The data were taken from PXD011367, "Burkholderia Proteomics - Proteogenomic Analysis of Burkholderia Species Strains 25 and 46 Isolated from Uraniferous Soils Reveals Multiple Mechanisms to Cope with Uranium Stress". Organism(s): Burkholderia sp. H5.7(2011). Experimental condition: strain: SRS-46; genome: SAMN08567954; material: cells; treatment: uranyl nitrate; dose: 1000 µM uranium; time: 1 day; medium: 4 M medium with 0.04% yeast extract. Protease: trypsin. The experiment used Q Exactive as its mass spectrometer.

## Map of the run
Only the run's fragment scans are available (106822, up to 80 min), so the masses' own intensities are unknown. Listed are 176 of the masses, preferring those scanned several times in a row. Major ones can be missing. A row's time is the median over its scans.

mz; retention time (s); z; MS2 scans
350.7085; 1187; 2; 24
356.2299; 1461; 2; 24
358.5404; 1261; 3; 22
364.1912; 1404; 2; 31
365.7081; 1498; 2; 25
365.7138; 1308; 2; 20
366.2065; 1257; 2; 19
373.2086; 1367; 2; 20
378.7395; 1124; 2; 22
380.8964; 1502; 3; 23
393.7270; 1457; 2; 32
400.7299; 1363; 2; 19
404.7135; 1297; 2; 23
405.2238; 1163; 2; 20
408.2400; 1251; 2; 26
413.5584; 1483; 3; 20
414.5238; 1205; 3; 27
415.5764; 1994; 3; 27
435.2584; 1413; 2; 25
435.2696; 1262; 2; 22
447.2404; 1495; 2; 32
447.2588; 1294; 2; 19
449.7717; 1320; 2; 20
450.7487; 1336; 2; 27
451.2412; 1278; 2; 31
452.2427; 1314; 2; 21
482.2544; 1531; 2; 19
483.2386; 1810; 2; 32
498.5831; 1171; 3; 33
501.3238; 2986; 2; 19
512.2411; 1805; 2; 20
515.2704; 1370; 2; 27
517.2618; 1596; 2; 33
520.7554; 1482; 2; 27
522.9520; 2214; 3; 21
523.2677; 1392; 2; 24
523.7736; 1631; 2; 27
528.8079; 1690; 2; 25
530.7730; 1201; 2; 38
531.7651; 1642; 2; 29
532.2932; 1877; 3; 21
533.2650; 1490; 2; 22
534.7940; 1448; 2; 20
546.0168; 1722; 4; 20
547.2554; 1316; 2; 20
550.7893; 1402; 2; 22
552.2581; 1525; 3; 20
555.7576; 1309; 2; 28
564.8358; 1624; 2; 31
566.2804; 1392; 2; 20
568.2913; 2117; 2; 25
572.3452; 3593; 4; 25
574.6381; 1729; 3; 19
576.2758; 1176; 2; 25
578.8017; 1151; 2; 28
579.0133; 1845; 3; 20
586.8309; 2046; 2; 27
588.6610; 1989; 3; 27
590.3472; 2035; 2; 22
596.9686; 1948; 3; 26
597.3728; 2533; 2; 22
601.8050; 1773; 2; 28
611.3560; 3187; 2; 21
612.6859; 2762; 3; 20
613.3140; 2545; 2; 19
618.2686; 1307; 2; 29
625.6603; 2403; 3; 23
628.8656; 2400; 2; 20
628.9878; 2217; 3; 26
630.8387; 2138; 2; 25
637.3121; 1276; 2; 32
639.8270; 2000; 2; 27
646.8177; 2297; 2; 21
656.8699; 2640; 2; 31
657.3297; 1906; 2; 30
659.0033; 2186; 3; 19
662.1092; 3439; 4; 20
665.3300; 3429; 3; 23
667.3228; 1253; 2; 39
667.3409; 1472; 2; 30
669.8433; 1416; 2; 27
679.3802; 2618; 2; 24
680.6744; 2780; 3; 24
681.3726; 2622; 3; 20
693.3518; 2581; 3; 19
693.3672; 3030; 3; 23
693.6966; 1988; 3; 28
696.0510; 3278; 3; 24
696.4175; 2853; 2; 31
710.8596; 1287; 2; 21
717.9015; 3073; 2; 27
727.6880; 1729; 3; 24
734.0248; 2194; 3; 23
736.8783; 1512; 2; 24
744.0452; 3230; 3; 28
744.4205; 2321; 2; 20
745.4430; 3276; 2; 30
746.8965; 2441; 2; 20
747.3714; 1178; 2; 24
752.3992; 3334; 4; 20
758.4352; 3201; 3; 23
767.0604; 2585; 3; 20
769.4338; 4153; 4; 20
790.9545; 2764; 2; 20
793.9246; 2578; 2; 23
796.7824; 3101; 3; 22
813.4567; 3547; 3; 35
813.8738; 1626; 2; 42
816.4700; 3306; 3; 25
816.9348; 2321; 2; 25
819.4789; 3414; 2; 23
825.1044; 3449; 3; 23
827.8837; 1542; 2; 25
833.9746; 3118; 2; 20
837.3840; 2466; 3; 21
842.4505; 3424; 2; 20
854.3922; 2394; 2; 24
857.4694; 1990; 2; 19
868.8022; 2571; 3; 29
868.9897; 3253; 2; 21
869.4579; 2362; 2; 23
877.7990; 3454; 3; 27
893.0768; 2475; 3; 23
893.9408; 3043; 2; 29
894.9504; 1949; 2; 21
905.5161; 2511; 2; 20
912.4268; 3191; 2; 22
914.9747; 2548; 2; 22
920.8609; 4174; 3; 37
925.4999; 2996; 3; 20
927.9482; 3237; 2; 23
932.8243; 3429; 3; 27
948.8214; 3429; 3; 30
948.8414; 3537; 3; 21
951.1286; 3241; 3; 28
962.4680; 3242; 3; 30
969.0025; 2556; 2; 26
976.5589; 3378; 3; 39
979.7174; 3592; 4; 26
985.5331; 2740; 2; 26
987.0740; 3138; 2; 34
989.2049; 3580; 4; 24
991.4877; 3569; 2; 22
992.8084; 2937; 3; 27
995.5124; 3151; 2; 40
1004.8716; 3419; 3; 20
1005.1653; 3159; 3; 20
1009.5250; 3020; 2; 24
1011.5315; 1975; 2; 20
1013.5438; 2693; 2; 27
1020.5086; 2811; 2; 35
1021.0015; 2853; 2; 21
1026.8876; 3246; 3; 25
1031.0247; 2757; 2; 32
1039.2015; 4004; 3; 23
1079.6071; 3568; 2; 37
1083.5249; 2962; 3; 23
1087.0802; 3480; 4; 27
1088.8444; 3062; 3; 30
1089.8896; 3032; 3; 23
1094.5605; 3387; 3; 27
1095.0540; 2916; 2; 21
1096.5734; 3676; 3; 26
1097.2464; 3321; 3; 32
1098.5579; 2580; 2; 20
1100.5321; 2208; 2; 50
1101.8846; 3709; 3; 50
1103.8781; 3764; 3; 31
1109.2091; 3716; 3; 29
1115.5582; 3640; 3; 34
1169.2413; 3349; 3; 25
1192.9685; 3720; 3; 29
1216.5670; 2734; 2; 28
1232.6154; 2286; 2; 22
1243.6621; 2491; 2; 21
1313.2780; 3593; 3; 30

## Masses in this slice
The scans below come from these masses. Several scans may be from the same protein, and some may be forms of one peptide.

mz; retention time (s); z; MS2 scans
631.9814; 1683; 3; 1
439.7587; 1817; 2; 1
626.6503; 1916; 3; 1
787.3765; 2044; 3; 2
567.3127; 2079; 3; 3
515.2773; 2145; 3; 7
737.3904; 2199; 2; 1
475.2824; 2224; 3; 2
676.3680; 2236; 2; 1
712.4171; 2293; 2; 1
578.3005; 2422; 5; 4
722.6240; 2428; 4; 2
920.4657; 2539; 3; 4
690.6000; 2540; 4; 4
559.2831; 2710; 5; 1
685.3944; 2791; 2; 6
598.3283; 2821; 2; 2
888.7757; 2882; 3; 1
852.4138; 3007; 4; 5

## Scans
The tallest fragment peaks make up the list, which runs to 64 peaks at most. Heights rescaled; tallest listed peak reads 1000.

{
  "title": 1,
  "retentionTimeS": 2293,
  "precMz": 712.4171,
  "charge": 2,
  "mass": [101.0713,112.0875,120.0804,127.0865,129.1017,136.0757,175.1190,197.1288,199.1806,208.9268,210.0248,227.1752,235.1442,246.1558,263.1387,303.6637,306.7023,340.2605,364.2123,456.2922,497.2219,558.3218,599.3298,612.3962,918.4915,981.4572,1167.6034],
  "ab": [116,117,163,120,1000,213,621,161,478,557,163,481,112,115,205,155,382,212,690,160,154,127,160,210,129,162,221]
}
Candidate: LLLIEDDRPIAR 99%
From: DNA-binding response regulator (basR_6, A0A081V8M4, Burkholderia cepacia)
Explained peaks: y1 = 175.1190 | y2 = 246.1558 | y4 = 456.2922 | y5 = 612.3962 | y6 2+ = 364.2123 | y10 2+ = 599.3298 | b2 = 227.1752 | b3 = 340.2605 | a2 = 199.1806 | immonium R-NH3 = 112.0875

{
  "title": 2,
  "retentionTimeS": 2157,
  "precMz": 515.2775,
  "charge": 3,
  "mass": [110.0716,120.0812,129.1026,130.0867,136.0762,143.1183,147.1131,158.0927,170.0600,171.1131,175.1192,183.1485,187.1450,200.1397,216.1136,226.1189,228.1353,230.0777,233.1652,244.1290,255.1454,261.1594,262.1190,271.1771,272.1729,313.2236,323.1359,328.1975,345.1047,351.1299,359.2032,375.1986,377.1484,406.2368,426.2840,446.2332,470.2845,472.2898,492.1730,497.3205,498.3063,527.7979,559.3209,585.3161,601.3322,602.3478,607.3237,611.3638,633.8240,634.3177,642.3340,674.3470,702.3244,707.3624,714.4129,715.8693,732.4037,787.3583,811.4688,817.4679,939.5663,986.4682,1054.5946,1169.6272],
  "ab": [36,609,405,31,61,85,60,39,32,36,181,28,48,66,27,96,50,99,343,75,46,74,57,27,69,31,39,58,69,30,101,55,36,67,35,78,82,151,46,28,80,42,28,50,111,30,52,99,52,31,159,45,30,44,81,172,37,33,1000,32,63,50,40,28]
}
Candidate: IFNDDKPLELSPR 99%
From: DNA-binding response regulator (basR_6, A0A081V8M4, Burkholderia cepacia)
Explained peaks: y1 = 175.1192 | y2 = 272.1729 | y3 = 359.2032 | y4 = 472.2898 | y5 = 601.3322 | y6 = 714.4129 | y7 = 811.4688 | y7 2+ = 406.2368 | y8 = 939.5663 | y8 2+ = 470.2845 | y9 = 1054.5946 | y9 2+ = 527.7979 | y10 = 1169.6272 | y10 2+ = 585.3161 | y11 2+ = 642.3340 | y12 2+ = 715.8693 | b2 = 261.1594 | b3 = 375.1986 | y1-NH3 = 158.0927 | y2-NH3 = 255.1454 | y4-NH3 2+ = 228.1353 | y11-NH3 2+ = 633.8240 | y12-NH3 2+ = 707.3624 | a2 = 233.1652 | int. ND = 230.0777 | int. DK = 244.1290 | int. FN = 262.1190 | int. NDD = 345.1047 | int. FND = 377.1484 | int. FNDD = 492.1730 | immonium F = 120.0812

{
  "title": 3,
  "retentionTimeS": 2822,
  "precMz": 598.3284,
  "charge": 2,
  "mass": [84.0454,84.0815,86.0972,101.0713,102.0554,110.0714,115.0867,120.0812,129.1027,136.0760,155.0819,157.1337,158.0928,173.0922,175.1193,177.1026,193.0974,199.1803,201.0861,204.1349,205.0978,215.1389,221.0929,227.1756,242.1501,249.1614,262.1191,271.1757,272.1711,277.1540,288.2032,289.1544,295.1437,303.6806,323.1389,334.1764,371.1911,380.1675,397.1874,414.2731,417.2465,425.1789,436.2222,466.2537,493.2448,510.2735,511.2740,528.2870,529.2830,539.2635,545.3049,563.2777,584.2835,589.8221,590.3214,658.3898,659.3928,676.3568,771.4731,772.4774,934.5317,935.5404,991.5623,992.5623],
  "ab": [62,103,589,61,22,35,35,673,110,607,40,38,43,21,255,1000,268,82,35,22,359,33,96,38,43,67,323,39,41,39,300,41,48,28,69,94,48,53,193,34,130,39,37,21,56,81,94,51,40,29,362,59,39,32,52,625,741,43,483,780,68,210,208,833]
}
Candidate: GFGYLLQEIR 99%
From: DNA-binding response regulator (basR_6, A0A081V8M4, Burkholderia cepacia)
Explained peaks: y1 = 175.1193 | y2 = 288.2032 | y3 = 417.2465 | y4 = 545.3049 | y5 = 658.3898 | y6 = 771.4731 | y7 = 934.5317 | y8 = 991.5623 | b2 = 205.0978 | b3 = 262.1191 | b4 = 425.1789 | y1-NH3 = 158.0928 | y2-NH3 = 271.1757 | a2 = 177.1026 | a4 = 397.1874 | int. GY-CO = 193.0974 | int. LL-CO = 199.1803 | int. GY = 221.0929 | int. LL = 227.1756 | int. LQ = 242.1501 | int. YL-CO = 249.1614 | int. YL = 277.1540 | int. GYL = 334.1764 | int. LQE = 371.1911 | immonium E-H2O = 84.0454 | immonium L/I = 86.0972 | immonium Q = 101.0713 | immonium E = 102.0554 | immonium F = 120.0812 | immonium Y = 136.0760

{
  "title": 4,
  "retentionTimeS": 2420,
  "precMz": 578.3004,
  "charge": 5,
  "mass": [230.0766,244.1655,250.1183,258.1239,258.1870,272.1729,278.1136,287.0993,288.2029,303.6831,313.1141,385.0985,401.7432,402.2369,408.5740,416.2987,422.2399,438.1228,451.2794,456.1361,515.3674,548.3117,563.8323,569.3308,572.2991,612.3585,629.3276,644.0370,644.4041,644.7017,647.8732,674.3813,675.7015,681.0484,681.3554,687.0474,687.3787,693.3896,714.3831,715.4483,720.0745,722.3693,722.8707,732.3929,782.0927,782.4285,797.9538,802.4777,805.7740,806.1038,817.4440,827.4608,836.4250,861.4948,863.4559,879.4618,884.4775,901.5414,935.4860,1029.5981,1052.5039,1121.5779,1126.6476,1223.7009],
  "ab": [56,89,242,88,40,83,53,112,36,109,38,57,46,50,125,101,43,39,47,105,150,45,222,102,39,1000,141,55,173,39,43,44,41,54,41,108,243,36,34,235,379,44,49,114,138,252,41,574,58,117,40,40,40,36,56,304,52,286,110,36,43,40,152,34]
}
Candidate: ADNGDAWVEAHGEKLAPPQVSAEVLRK 99%
From: Chaperone protein DnaK (dnaK, A0AA40RAK0, Burkholderia ubonensis)
Explained peaks: y3 = 416.2987 | y4 = 515.3674 | y4 2+ = 258.1870 | y5 = 644.4041 | y6 = 715.4483 | y7 = 802.4777 | y7 2+ = 401.7432 | y8 = 901.5414 | y8 2+ = 451.2794 | y9 = 1029.5981 | y10 = 1126.6476 | y10 2+ = 563.8323 | y11 = 1223.7009 | y11 2+ = 612.3585 | y11 3+ = 408.5740 | y12 2+ = 647.8732 | y16 2+ = 861.4948 | y18 3+ = 644.0370 | y19 3+ = 687.0474 | y20 3+ = 720.0745 | y21 3+ = 782.0927 | y22 3+ = 805.7740 | b5-NH3 = 456.1361 | int. DN = 230.0766 | int. AW = 258.1239 | int. DNG = 287.0993 | int. PPQV = 422.2399 | y19 3+ 13C = 687.3787 | y21 3+ 13C = 782.4285 | y22 3+ 13C = 806.1038

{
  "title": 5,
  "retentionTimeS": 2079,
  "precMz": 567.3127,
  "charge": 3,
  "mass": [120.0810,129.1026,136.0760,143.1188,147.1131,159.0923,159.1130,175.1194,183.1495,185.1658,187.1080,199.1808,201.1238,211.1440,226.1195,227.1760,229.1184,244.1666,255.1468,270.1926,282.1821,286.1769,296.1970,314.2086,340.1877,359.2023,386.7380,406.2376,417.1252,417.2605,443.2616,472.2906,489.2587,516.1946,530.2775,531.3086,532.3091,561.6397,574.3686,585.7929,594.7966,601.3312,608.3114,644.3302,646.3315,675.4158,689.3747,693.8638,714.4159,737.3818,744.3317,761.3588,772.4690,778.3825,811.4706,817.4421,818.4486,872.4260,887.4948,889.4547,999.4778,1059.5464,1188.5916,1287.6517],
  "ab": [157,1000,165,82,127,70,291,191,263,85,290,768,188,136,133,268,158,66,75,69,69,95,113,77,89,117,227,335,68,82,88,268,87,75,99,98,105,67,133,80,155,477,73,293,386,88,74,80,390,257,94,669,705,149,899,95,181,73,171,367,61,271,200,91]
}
Compared with scan 2, the neutral mass is about 156.11 Da heavier. The peaks in common include scan 2's y1, y3, y4, y5, y6, y7 and y7 2+. Moved by the same mass: that scan's b2 to 417.2605 (b3 here), b3 to 531.3086 (b4 here).
Candidate: RIFNDDKPLELSPR 99%
From: DNA-binding response regulator (basR_6, A0A081V8M4, Burkholderia cepacia)
Explained peaks: y1 = 175.1194 | y3 = 359.2023 | y4 = 472.2906 | y5 = 601.3312 | y6 = 714.4159 | y7 = 811.4706 | y7 2+ = 406.2376 | b2 = 270.1926 | b3 = 417.2605 | b4 = 531.3086 | b5 = 646.3315 | b6 = 761.3588 | b7 = 889.4547 | y2-NH3 = 255.1468 | b6-NH3 = 744.3317 | b7-NH3 = 872.4260 | precursor-NH3 3+ = 561.6397 | int. PLE = 340.1877 | immonium F = 120.0810

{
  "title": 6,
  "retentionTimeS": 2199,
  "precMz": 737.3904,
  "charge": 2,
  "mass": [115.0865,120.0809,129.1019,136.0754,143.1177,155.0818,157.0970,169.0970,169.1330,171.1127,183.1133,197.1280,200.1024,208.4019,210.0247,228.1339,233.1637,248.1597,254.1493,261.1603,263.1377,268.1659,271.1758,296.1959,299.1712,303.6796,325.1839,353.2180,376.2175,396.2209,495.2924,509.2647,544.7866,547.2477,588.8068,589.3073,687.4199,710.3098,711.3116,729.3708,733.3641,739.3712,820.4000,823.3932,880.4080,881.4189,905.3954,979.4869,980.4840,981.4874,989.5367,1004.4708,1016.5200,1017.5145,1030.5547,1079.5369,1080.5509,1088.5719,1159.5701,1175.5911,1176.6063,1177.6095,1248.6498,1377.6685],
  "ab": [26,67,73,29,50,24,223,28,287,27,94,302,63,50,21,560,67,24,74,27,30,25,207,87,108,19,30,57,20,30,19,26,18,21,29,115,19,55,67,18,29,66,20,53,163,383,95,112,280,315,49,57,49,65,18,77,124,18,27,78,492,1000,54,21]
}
Candidate: VGAAPVVGIYRDDAA 99%
From: Isoaspartyl peptidase (WK53_22430, A0AAW3NGB4, Burkholderia ubonensis)
Explained peaks: y5 = 547.2477 | y6 = 710.3098 | y7 = 823.3932 | y8 = 880.4080 | y9 = 979.4869 | b2 = 157.0970 | b3 = 228.1339 | b4 = 299.1712 | b5 = 396.2209 | b6 = 495.2924 | a2 = 129.1019 | a4 = 271.1758 | int. GAA = 200.1024 | int. APV = 268.1659 | int. PVV = 296.1959 | int. PVVG = 353.2180 | immonium Y = 136.0754

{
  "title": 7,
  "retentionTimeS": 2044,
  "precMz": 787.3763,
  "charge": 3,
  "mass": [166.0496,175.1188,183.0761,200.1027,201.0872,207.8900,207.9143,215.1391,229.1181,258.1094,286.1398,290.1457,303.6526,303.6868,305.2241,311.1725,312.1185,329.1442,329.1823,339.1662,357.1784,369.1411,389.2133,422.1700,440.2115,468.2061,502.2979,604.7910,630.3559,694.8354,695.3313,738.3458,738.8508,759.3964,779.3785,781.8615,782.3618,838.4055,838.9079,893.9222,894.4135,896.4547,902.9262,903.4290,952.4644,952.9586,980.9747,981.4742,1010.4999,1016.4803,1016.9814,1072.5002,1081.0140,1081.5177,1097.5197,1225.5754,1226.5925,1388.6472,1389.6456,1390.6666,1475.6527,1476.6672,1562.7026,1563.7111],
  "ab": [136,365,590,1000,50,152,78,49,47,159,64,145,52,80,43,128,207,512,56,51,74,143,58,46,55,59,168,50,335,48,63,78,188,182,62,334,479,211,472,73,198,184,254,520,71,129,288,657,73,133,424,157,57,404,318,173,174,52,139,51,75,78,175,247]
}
Candidate: AREAGAELSSFQSNHEGSLVDR 90%
From: 3-dehydroquinate dehydratase (aroQ, A0A2S8J307, Burkholderia cepacia)
Explained peaks: y1 = 175.1188 | y2 = 290.1457 | y3 = 389.2133 | y4 = 502.2979 | y12 = 1388.6472 | y12 2+ = 694.8354 | y13 2+ = 738.3458 | y14 2+ = 781.8615 | y15 2+ = 838.4055 | y16 2+ = 902.9262 | y16-H2O 2+ = 893.9222 | y16-NH3 2+ = 894.4135 | y12 2+ 13C = 695.3313 | y14 2+ 13C = 782.3618 | y16 2+ 13C = 903.4290

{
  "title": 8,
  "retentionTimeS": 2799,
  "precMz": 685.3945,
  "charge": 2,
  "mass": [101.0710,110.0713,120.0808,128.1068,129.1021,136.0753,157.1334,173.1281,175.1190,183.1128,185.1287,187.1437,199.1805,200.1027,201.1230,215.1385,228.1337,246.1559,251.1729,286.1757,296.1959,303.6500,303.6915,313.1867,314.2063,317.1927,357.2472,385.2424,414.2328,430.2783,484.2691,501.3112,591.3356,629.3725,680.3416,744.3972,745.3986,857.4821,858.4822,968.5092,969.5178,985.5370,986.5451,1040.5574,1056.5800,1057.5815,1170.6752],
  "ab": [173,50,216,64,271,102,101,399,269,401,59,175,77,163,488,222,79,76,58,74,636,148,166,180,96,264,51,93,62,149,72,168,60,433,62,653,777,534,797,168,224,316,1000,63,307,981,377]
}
Candidate: VTLAQIDQALAAR 99%
From: 3-dehydroquinate dehydratase (aroQ, A0A2S8J307, Burkholderia cepacia)
Explained peaks: y1 = 175.1190 | y2 = 246.1559 | y3 = 317.1927 | y4 = 430.2783 | y5 = 501.3112 | y6 = 629.3725 | y7 = 744.3972 | y8 = 857.4821 | y9 = 985.5370 | y10 = 1056.5800 | b2 = 201.1230 | b3 = 314.2063 | b4 = 385.2424 | y9-NH3 = 968.5092 | y9-H2O 2+ = 484.2691 | b2-H2O = 183.1128 | b3-H2O = 296.1959 | a2 = 173.1281 | a4 = 357.2472 | int. LA-CO = 157.1334 | int. LA = 185.1287 | int. TL-CO = 187.1437 | int. AQ = 200.1027 | int. TL = 215.1385 | int. TLA = 286.1757 | int. LAQ = 313.1867 | int. TLAQ = 414.2328 | immonium Q = 101.0710

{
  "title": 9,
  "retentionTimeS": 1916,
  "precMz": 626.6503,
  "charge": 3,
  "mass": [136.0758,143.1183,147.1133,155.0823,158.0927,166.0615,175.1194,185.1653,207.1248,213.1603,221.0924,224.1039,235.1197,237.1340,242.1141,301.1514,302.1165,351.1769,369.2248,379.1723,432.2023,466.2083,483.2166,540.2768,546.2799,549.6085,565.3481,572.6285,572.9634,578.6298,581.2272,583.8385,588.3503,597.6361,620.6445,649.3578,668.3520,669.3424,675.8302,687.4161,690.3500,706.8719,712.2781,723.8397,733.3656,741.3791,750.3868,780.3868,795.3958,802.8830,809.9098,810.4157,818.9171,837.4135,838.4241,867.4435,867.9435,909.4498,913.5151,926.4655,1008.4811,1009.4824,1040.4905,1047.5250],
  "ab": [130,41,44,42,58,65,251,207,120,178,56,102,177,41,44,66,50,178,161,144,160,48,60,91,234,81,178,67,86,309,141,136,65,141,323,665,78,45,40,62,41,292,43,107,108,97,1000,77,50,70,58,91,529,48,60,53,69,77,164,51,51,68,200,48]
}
Candidate: SGPHSDMPRPEVSLGGVR 99%
From: DNA-binding response regulator (basR_6, A0A081V8M4, Burkholderia cepacia)
Explained peaks: y1 = 175.1194 | y6 = 588.3503 | y7 = 687.4161 | y9 = 913.5151 | y11 2+ = 583.8385 | y12 2+ = 649.3578 | y13 2+ = 706.8719 | y14 2+ = 750.3868 | y15 2+ = 818.9171 | y15 3+ = 546.2799 | y16 2+ = 867.4435 | y16 3+ = 578.6298 | y17 3+ = 597.6361 | b3 = 242.1141 | b4 = 379.1723 | b5 = 466.2083 | b6 = 581.2272 | b7 = 712.2781 | b9 2+ = 483.2166 | b16 2+ = 802.8830 | y1-NH3 = 158.0927 | y14-H2O 2+ = 741.3791 | y15-H2O 2+ = 809.9098 | y15-NH3 2+ = 810.4157 | b3-H2O = 224.1039 | a4 = 351.1769 | precursor-H2O 3+ = 620.6445 | int. GP = 155.0823 | int. PH-CO = 207.1248 | int. PH = 235.1197 | y16 2+ 13C = 867.9435

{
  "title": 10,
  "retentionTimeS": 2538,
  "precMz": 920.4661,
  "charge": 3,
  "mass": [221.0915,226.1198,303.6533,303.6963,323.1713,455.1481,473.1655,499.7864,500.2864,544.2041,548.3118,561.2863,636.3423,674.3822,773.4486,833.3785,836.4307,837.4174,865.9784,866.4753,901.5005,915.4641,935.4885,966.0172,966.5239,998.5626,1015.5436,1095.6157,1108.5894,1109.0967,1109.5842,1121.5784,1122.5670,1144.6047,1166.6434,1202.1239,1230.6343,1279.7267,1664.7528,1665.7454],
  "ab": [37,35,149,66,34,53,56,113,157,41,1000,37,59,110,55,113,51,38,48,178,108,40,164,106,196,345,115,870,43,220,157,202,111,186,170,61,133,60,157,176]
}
Compared with scan 4, the neutral mass is about 128.09 Da lighter. Shifted by that mass, divided by the ion's charge: scan 4's y7 to 674.3822 (y6 here), y8 to 773.4486 (y7 here), y9 to 901.5005 (y8 here), y10 to 998.5626 (y9 here), y10 2+ to 499.7864 (y9 2+ here).
Candidate: ADNGDAWVEAHGEKLAPPQVSAEVLR 90%
From: Chaperone protein DnaK (dnaK, A0AA40RAK0, Burkholderia ubonensis)
Explained peaks: y6 = 674.3822 | y7 = 773.4486 | y8 = 901.5005 | y9 = 998.5626 | y9 2+ = 499.7864 | y10 = 1095.6157 | y10 2+ = 548.3118 | y11 = 1166.6434 | y12 = 1279.7267 | y16 2+ = 865.9784 | y18 2+ = 966.0172 | y19 2+ = 1015.5436 | y20 2+ = 1108.5894 | b5 = 473.1655 | b6 = 544.2041 | b16 = 1664.7528 | b5-H2O = 455.1481 | int. PQ = 226.1198 | int. PPQ = 323.1713 | y18 2+ 13C = 966.5239 | b16 13C = 1665.7454

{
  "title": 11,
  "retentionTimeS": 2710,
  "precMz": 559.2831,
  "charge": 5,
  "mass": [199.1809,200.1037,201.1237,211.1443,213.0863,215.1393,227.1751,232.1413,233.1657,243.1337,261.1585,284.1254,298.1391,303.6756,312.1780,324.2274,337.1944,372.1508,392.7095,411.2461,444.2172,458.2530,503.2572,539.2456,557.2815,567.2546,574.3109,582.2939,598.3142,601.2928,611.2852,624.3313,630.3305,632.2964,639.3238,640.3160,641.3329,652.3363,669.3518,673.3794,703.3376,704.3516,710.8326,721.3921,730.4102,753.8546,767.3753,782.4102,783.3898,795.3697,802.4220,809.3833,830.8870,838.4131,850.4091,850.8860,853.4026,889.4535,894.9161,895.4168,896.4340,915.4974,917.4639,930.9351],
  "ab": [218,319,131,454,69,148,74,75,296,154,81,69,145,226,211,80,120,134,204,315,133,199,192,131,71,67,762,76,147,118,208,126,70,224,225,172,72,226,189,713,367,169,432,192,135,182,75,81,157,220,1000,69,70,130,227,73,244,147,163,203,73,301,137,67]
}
Candidate: AQLQDHLTHFGGDLGDTAIEVYVHR 90%
From: DNA-binding response regulator (basR_6, A0A081V8M4, Burkholderia cepacia)
Explained peaks: y2 = 312.1780 | y3 = 411.2461 | y4 = 574.3109 | y5 = 673.3794 | y5 2+ = 337.1944 | y6 = 802.4220 | y7 = 915.4974 | y7 2+ = 458.2530 | y11 2+ = 630.3305 | b2 = 200.1037 | b13 2+ = 710.8326 | b14 2+ = 767.3753 | b16 2+ = 853.4026 | y4-NH3 = 557.2815 | y6-H2O 2+ = 392.7095 | b5-NH3 = 539.2456 | b8-H2O = 889.4535 | b17-H2O 2+ = 894.9161 | b17-NH3 2+ = 895.4168 | b18-NH3 2+ = 930.9351 | int. LT = 215.1393 | int. IE = 243.1337

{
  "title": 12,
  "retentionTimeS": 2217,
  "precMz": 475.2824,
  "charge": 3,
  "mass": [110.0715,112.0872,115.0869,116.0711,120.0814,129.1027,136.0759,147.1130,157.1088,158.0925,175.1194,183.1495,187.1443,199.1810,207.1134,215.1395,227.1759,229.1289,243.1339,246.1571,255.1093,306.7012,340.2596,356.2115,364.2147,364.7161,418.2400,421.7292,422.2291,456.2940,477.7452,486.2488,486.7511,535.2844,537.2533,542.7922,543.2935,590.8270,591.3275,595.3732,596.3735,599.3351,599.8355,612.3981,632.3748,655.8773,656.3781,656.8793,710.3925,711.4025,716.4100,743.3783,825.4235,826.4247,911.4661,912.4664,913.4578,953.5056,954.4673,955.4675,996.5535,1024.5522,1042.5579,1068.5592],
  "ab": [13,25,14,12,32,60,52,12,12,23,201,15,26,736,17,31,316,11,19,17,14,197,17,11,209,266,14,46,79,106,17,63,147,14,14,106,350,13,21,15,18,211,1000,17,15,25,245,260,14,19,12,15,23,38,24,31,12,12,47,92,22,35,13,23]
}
The same neutral mass as scan 1, in a different charge state. Shared peaks include scan 1's b2, b3, y1, y2, y4, y5, y6 2+ and y10 2+.
Candidate: LLLIEDDRPIAR 99%
From: DNA-binding response regulator (basR_6, A0A081V8M4, Burkholderia cepacia)
Explained peaks: y1 = 175.1194 | y2 = 246.1571 | y4 = 456.2940 | y5 = 612.3981 | y5 2+ = 306.7012 | y6 2+ = 364.2147 | y7 2+ = 421.7292 | y8 2+ = 486.2488 | y9 2+ = 542.7922 | y10 2+ = 599.3351 | y11 2+ = 655.8773 | b2 = 227.1759 | b3 = 340.2596 | y1-H2O = 157.1088 | y1-NH3 = 158.0925 | y2-NH3 = 229.1289 | y5-NH3 = 595.3732 | y6-NH3 = 710.3925 | y7-NH3 = 825.4235 | y8-NH3 = 954.4673 | y10-NH3 2+ = 590.8270 | a2 = 199.1810 | int. IE-CO = 215.1395 | int. IE = 243.1339 | immonium R-NH3 = 112.0872

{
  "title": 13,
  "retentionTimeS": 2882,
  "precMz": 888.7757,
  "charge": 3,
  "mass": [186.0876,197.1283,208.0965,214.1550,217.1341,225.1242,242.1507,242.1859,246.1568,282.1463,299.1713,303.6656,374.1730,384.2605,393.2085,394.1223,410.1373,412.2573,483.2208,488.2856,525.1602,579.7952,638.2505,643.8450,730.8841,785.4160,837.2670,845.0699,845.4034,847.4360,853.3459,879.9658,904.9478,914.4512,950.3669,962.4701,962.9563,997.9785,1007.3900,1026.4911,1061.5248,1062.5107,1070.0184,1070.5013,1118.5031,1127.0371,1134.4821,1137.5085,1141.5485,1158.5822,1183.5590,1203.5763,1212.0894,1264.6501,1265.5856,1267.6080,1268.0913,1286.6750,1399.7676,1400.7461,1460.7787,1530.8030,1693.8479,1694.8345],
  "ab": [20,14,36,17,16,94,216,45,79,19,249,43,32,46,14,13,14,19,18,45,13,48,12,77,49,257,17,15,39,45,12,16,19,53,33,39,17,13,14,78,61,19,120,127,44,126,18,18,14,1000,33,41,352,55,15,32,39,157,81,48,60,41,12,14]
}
Candidate: IQGLNSGADDYMLKPFEPAELEAR 99%
From: DNA-binding response regulator (basR_6, A0A081V8M4, Burkholderia cepacia)
Explained peaks: y2 = 246.1568 | y4 = 488.2856 | y7 = 785.4160 | y7 2+ = 393.2085 | y8 = 914.4512 | y9 = 1061.5248 | y10 = 1158.5822 | y10 2+ = 579.7952 | y11 = 1286.6750 | y11 2+ = 643.8450 | y12 = 1399.7676 | y13 = 1530.8030 | y14 = 1693.8479 | y14 2+ = 847.4360 | y15 2+ = 904.9478 | y16 2+ = 962.4701 | y17 2+ = 997.9785 | y18 2+ = 1026.4911 | y19 2+ = 1070.0184 | y20 2+ = 1127.0371 | y21 2+ = 1183.5590 | y22 2+ = 1212.0894 | b2 = 242.1507 | b3 = 299.1713 | b4 = 412.2573 | y10-NH3 = 1141.5485 | y20-NH3 2+ = 1118.5031 | y22-NH3 2+ = 1203.5763 | y23-NH3 2+ = 1267.6080 | b2-NH3 = 225.1242 | b3-NH3 = 282.1463 | a2 = 214.1550 | a4 = 384.2605 | int. QG = 186.0876 | int. LK = 242.1859 | int. PFE = 374.1730 | int. DDY = 394.1223 | int. DYM = 410.1373

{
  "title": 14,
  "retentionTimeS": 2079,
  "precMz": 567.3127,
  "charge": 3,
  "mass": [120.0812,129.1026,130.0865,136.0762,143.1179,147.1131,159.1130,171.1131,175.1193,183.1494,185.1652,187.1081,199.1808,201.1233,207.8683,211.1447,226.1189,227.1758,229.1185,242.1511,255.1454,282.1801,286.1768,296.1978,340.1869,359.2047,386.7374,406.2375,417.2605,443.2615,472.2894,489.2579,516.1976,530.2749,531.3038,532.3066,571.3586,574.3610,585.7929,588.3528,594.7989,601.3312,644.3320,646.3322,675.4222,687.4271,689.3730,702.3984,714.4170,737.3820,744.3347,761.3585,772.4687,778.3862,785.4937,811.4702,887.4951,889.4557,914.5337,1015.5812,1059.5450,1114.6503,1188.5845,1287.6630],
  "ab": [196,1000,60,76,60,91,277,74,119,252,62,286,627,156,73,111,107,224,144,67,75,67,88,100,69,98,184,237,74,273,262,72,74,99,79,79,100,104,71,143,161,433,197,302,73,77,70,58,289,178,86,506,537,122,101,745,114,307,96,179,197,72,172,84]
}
The same precursor as scan 5 and at about the same time. The peaks in common include scan 5's b7, y1, y3, y4, y5, y6, y7 and y7 2+.
Candidate: RIFNDDKPLELSPR 99%
From: DNA-binding response regulator (basR_6, A0A081V8M4, Burkholderia cepacia)
Explained peaks: y1 = 175.1193 | y3 = 359.2047 | y4 = 472.2894 | y5 = 601.3312 | y6 = 714.4170 | y7 = 811.4702 | y7 2+ = 406.2375 | b3 = 417.2605 | b4 = 531.3038 | b5 = 646.3322 | b6 = 761.3585 | b7 = 889.4557 | y2-NH3 = 255.1454 | b6-NH3 = 744.3347 | int. PLE = 340.1869 | immonium F = 120.0812

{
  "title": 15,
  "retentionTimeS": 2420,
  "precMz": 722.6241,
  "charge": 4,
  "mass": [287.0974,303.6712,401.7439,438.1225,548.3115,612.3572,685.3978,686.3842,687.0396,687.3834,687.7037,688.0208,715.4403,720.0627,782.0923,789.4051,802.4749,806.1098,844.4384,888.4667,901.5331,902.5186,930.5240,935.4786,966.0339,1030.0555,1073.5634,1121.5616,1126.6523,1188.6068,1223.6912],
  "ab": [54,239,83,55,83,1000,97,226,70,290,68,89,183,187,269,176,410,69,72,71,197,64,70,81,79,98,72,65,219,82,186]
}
The same neutral mass as scan 4, at another charge and at about the same time. Recurring here: scan 4's y7 2+, y8, y10, y11, y11 2+, y19 3+, y20 3+ and y21 3+.
Candidate: ADNGDAWVEAHGEKLAPPQVSAEVLRK 90%
From: Chaperone protein DnaK (dnaK, A0AA40RAK0, Burkholderia ubonensis)
Explained peaks: y6 = 715.4403 | y7 = 802.4749 | y7 2+ = 401.7439 | y8 = 901.5331 | y10 = 1126.6523 | y11 = 1223.6912 | y11 2+ = 612.3572 | y19 2+ = 1030.0555 | y19 3+ = 687.0396 | y20 3+ = 720.0627 | y21 3+ = 782.0923 | int. DNG = 287.0974

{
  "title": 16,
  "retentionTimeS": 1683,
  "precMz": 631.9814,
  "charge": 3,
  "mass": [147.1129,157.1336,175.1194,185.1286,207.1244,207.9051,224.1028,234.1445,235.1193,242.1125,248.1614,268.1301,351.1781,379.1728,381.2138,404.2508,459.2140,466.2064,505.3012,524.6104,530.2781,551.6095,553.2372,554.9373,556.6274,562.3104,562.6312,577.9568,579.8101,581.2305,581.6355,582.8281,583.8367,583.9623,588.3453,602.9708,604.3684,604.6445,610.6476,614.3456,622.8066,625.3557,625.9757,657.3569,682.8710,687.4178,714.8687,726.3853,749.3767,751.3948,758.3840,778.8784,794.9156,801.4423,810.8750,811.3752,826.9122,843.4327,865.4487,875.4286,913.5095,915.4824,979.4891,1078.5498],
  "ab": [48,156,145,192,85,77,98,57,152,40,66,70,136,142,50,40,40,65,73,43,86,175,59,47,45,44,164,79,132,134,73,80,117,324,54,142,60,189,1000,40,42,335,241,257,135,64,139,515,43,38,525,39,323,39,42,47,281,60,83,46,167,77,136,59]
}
Relative to scan 9, the neutral mass is about 15.99 Da heavier. Shared peaks include that scan's b4, b5, b6, y1, y6, y7, y9 and y11 2+. Moved by the same mass, divided by the ion's charge: scan 9's b16 2+ to 810.8750, y12 2+ to 657.3569, y13 2+ to 714.8687, y14 2+ to 758.3840, y15 2+ to 826.9122.
Candidate: SGPHSDM[Oxidation]PRPEVSLGGVR 99%
From: DNA-binding response regulator (basR_6, A0A081V8M4, Burkholderia cepacia)
Explained peaks: y1 = 175.1194 | y6 = 588.3453 | y7 = 687.4178 | y9 = 913.5095 | y11 2+ = 583.8367 | y12 2+ = 657.3569 | y13 2+ = 714.8687 | y14 2+ = 758.3840 | y15 2+ = 826.9122 | y15 3+ = 551.6095 | y16 2+ = 875.4286 | y16 3+ = 583.9623 | y17 3+ = 602.9708 | b3 = 242.1125 | b4 = 379.1728 | b5 = 466.2064 | b6 = 581.2305 | b16 2+ = 810.8750 | y12-CH4SO 2+ = 625.3557 | y13-CH4SO 2+ = 682.8710 | y14-CH4SO 2+ = 726.3853 | y14-H2O 2+ = 749.3767 | y15-CH4SO 2+ = 794.9156 | b3-H2O = 224.1028 | a4 = 351.1781 | a6 = 553.2372 | precursor-CH4SO 3+ = 610.6476 | precursor-H2O 3+ = 625.9757 | b16 2+ 13C = 811.3752

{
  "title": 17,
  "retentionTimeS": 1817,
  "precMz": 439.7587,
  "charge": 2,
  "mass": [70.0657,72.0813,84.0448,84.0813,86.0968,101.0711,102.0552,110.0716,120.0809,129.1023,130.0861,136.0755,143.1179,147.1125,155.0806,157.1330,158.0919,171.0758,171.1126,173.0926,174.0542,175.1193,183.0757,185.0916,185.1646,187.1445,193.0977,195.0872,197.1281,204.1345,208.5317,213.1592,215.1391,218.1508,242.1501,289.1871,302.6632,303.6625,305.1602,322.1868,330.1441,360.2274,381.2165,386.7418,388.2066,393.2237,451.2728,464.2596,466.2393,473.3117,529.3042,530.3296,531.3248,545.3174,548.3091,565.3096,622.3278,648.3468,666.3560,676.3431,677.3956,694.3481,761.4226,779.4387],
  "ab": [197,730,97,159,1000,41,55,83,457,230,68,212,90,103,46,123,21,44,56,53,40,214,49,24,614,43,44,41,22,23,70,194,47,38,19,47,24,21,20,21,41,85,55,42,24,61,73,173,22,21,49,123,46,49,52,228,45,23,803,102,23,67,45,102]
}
Candidate: VLTTAAFR 99%
From: Drug:proton antiporter (WK53_06895, A0AAW3NEC1, Burkholderia ubonensis)
Explained peaks: y1 = 175.1193 | y2 = 322.1868 | y3 = 393.2237 | y4 = 464.2596 | y5 = 565.3096 | y6 = 666.3560 | y7 = 779.4387 | b2 = 213.1592 | y1-NH3 = 158.0919 | y2-NH3 = 305.1602 | y6-H2O = 648.3468 | y7-H2O = 761.4226 | y7-H2O 2+ = 381.2165 | a2 = 185.1646 | int. TA-H2O = 155.0806 | int. TA = 173.0926 | int. LT-CO = 187.1445 | int. LT-H2O = 197.1281 | int. LT = 215.1391 | immonium V = 72.0813 | immonium L/I = 86.0968 | immonium F = 120.0809

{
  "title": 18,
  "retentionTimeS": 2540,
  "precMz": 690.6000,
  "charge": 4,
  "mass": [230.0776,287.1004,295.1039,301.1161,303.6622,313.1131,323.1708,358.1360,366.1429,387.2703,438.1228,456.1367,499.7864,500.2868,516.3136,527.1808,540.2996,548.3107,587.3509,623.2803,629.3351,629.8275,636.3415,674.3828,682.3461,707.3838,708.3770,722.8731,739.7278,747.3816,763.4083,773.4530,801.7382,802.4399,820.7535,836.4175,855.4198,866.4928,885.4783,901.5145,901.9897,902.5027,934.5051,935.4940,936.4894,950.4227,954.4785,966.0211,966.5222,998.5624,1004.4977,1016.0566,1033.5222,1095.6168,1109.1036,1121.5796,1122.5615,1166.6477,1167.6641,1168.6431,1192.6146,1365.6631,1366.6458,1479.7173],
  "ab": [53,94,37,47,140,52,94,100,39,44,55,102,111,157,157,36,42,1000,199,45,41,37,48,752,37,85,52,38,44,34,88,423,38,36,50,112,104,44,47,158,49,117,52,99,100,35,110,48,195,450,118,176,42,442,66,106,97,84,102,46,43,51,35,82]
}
The same neutral mass as scan 10, at another charge and at about the same time. Recurring here: scan 10's y7, y8, y9, y9 2+, y10, y10 2+, y11 and y18 2+.
Candidate: ADNGDAWVEAHGEKLAPPQVSAEVLR 90%
From: Chaperone protein DnaK (dnaK, A0AA40RAK0, Burkholderia ubonensis)
Explained peaks: y3 = 387.2703 | y4 = 516.3136 | y5 = 587.3509 | y6 = 674.3828 | y7 = 773.4530 | y8 = 901.5145 | y9 = 998.5624 | y9 2+ = 499.7864 | y10 = 1095.6168 | y10 2+ = 548.3107 | y11 = 1166.6477 | y18 2+ = 966.0211 | b3 = 301.1161 | b4 = 358.1360 | y22-H2O 2+ = 1192.6146 | b5-NH3 = 456.1367 | int. DN = 230.0776 | int. DNG = 287.1004 | int. PPQ = 323.1708

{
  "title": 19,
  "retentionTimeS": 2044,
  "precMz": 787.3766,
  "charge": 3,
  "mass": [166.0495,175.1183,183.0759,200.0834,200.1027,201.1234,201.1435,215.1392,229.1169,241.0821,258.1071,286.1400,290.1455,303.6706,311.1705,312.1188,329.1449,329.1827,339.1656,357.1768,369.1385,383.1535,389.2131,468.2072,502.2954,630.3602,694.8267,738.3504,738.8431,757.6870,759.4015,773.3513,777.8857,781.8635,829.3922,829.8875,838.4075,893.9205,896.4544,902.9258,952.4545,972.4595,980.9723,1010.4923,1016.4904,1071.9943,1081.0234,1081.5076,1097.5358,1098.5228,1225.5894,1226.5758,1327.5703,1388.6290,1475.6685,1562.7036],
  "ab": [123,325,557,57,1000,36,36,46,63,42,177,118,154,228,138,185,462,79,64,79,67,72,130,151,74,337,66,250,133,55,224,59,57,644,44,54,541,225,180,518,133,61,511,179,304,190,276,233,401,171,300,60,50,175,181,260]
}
The same precursor as scan 7 and at about the same time. Shared peaks include that scan's y3, y4, y12, y12 2+, y13 2+, y14 2+, y15 2+ and y16 2+.
Candidate: AREAGAELSSFQSNHEGSLVDR 90%
From: 3-dehydroquinate dehydratase (aroQ, A0A2S8J307, Burkholderia cepacia)
Explained peaks: y1 = 175.1183 | y2 = 290.1455 | y3 = 389.2131 | y4 = 502.2954 | y12 = 1388.6290 | y12 2+ = 694.8267 | y13 = 1475.6685 | y13 2+ = 738.3504 | y14 = 1562.7036 | y14 2+ = 781.8635 | y15 2+ = 838.4075 | y16 2+ = 902.9258 | b10 = 972.4595 | y14-NH3 2+ = 773.3513 | y15-H2O 2+ = 829.3922 | y15-NH3 2+ = 829.8875 | y16-H2O 2+ = 893.9205 | int. AGA = 200.1027 | int. EAG = 258.1071 | int. EAGA = 329.1449

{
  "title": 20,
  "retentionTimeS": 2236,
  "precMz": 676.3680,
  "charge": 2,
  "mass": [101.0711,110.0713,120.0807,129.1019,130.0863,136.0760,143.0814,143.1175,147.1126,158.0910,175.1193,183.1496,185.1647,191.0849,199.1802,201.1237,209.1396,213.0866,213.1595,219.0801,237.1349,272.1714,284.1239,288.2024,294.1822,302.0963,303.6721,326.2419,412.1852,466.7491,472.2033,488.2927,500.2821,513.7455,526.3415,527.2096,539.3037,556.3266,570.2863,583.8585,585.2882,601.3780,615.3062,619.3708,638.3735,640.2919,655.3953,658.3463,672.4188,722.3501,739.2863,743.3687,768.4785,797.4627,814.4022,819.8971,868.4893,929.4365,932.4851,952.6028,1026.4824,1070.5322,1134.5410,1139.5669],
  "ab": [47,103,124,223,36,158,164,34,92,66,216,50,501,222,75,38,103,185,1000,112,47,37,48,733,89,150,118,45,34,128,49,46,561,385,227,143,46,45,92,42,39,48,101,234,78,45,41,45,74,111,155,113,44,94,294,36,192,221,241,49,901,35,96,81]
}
Candidate: VLLPDAQDPDIR 99%
From: Drug:proton antiporter (WK53_06895, A0AAW3NEC1, Burkholderia ubonensis)
Explained peaks: y1 = 175.1193 | y2 = 288.2024 | y4 = 500.2821 | y5 = 615.3062 | y6 = 743.3687 | y7 = 814.4022 | y8 = 929.4365 | y9 = 1026.4824 | y9 2+ = 513.7455 | y10 = 1139.5669 | y10 2+ = 570.2863 | b2 = 213.1595 | b3 = 326.2419 | y1-NH3 = 158.0910 | a2 = 185.1647 | int. PD = 213.0866 | int. PDA = 284.1239 | int. PDAQ = 412.1852 | int. PDAQD = 527.2096 | immonium Q = 101.0711
Likely co-fragmented peptide: DADVALLVGARPR (2+, m/z 676.89): y2 = 272.1714 | b3 = 302.0963 | b5 = 472.2033 | y5 = 556.3266 | b6 = 585.2882 | y6 = 655.3953 | y7 = 768.4785 | y9 = 952.6028

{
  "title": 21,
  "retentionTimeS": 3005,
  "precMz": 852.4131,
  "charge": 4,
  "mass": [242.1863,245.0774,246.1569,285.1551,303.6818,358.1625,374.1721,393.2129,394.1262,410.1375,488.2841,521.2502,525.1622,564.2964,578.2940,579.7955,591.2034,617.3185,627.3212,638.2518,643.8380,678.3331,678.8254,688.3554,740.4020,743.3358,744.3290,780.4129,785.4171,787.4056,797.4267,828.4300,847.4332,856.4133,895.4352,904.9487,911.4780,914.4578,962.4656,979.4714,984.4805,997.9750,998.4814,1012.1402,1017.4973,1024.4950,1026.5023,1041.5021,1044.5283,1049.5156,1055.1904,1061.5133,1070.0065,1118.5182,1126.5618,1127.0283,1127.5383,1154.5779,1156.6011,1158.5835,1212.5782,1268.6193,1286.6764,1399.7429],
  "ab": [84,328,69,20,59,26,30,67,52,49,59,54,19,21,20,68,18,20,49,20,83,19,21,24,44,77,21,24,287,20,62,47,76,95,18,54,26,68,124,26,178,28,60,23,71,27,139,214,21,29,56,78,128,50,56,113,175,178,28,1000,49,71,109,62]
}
Relative to scan 13, the neutral mass is about 742.32 Da heavier. Recurring here: scan 13's y12, y14 2+, y15 2+, y16 2+, y17 2+, y18 2+, y19 2+ and y20 2+. Shifted by that mass: scan 13's b2 to 984.4805 (b8 here), b3 to 1041.5021 (b9 here), b4 to 1154.5779 (b10 here).
Candidate: DELNDRIQGLNSGADDYMLKPFEPAELEAR 99%
From: DNA-binding response regulator (basR_6, A0A081V8M4, Burkholderia cepacia)
Explained peaks: y2 = 246.1569 | y4 = 488.2841 | y5 = 617.3185 | y6 = 688.3554 | y7 = 785.4171 | y7 2+ = 393.2129 | y8 = 914.4578 | y9 = 1061.5133 | y10 = 1158.5835 | y10 2+ = 579.7955 | y11 = 1286.6764 | y11 2+ = 643.8380 | y12 = 1399.7429 | y14 2+ = 847.4332 | y15 2+ = 904.9487 | y16 2+ = 962.4656 | y17 2+ = 997.9750 | y18 2+ = 1026.5023 | y19 2+ = 1070.0065 | y20 2+ = 1127.0283 | b2 = 245.0774 | b3 = 358.1625 | b6 = 743.3358 | b7 = 856.4133 | b8 = 984.4805 | b9 = 1041.5021 | b9 2+ = 521.2502 | b10 = 1154.5779 | b11 = 1268.6193 | b12 2+ = 678.3331 | y18-H2O 2+ = 1017.4973 | y20-NH3 2+ = 1118.5182 | int. LK = 242.1863 | int. GLN = 285.1551 | int. PFE = 374.1721 | int. DDY = 394.1262 | int. DYM = 410.1375 | int. DDYM = 525.1622 | y17 2+ 13C = 998.4814 | y20 2+ 13C = 1127.5383

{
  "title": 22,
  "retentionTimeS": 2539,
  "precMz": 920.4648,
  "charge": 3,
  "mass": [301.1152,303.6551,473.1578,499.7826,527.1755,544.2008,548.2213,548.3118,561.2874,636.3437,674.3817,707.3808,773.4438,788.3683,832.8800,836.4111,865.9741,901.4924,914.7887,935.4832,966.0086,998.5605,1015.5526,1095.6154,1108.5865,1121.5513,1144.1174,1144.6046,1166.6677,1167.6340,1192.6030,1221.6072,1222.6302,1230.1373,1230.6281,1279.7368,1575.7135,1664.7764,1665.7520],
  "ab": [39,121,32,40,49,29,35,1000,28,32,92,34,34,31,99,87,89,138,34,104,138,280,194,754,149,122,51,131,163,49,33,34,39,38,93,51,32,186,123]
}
The same neutral mass as scan 18, at another charge and at about the same time. The peaks in common include scan 18's y6, y7, y9, y9 2+, y10, y10 2+, y11 and y18 2+.
Candidate: ADNGDAWVEAHGEKLAPPQVSAEVLR 99%
From: Chaperone protein DnaK (dnaK, A0AA40RAK0, Burkholderia ubonensis)
Explained peaks: y6 = 674.3817 | y7 = 773.4438 | y8 = 901.4924 | y9 = 998.5605 | y9 2+ = 499.7826 | y10 = 1095.6154 | y10 2+ = 548.3118 | y11 = 1166.6677 | y12 = 1279.7368 | y16 2+ = 865.9741 | y18 2+ = 966.0086 | y19 2+ = 1015.5526 | y20 2+ = 1108.5865 | y21 2+ = 1144.1174 | y23 2+ = 1230.1373 | b3 = 301.1152 | b5 = 473.1578 | b6 = 544.2008 | b16 = 1664.7764 | b16 2+ = 832.8800 | y22-H2O 2+ = 1192.6030 | y23-NH3 2+ = 1221.6072 | b6-NH3 = 527.1755 | b15-H2O = 1575.7135 | b15-H2O 2+ = 788.3683 | precursor-NH3 3+ = 914.7887

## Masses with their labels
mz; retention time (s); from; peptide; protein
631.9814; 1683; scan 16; SGPHSDM[Oxidation]PRPEVSLGGVR; DNA-binding response regulator (A0A081V8M4)
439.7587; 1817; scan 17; VLTTAAFR; Drug:proton antiporter (A0AAW3NEC1)
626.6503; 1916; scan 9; SGPHSDMPRPEVSLGGVR; DNA-binding response regulator (A0A081V8M4)
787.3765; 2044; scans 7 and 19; AREAGAELSSFQSNHEGSLVDR; aroQ
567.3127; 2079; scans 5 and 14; RIFNDDKPLELSPR; DNA-binding response regulator (A0A081V8M4)
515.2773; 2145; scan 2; IFNDDKPLELSPR; DNA-binding response regulator (A0A081V8M4)
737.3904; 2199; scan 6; VGAAPVVGIYRDDAA; Isoaspartyl peptidase (A0AAW3NGB4)
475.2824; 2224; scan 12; LLLIEDDRPIAR; DNA-binding response regulator (A0A081V8M4)
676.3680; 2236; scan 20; VLLPDAQDPDIR; Drug:proton antiporter (A0AAW3NEC1)
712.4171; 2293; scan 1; LLLIEDDRPIAR; DNA-binding response regulator (A0A081V8M4)
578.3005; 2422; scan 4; ADNGDAWVEAHGEKLAPPQVSAEVLRK; dnaK
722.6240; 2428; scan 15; ADNGDAWVEAHGEKLAPPQVSAEVLRK; dnaK
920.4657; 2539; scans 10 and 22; ADNGDAWVEAHGEKLAPPQVSAEVLR; dnaK
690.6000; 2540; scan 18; ADNGDAWVEAHGEKLAPPQVSAEVLR; dnaK
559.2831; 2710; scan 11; AQLQDHLTHFGGDLGDTAIEVYVHR; DNA-binding response regulator (A0A081V8M4)
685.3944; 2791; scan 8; VTLAQIDQALAAR; aroQ
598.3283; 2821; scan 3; GFGYLLQEIR; DNA-binding response regulator (A0A081V8M4)
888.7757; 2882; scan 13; IQGLNSGADDYMLKPFEPAELEAR; DNA-binding response regulator (A0A081V8M4)
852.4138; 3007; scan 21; DELNDRIQGLNSGADDYMLKPFEPAELEAR; DNA-binding response regulator (A0A081V8M4)

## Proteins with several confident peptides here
- Scans 1, 2, 3, 5, 9, 11, 12, 13, 14, 16 and 21: 8 peptides of DNA-binding response regulator (basR_6, A0A081V8M4, Burkholderia cepacia). These scans cover residues 3-14, 82-111, 119-136, 143-156, 175-199 and 216-225 of its 230 residues.
- Scans 4, 10, 15, 18 and 22: 2 peptides of Chaperone protein DnaK (dnaK, A0AA40RAK0, Burkholderia ubonensis). These scans cover residues 96-122 of its 653 residues.
- Scans 7, 8 and 19: 2 peptides of 3-dehydroquinate dehydratase (aroQ, A0A2S8J307, Burkholderia cepacia). These scans cover residues 26-60 of its 150 residues.
- Scans 17 and 20: 2 peptides of Drug:proton antiporter (WK53_06895, A0AAW3NEC1, Burkholderia ubonensis). These scans cover residues 78-89 and 93-100 of its 164 residues.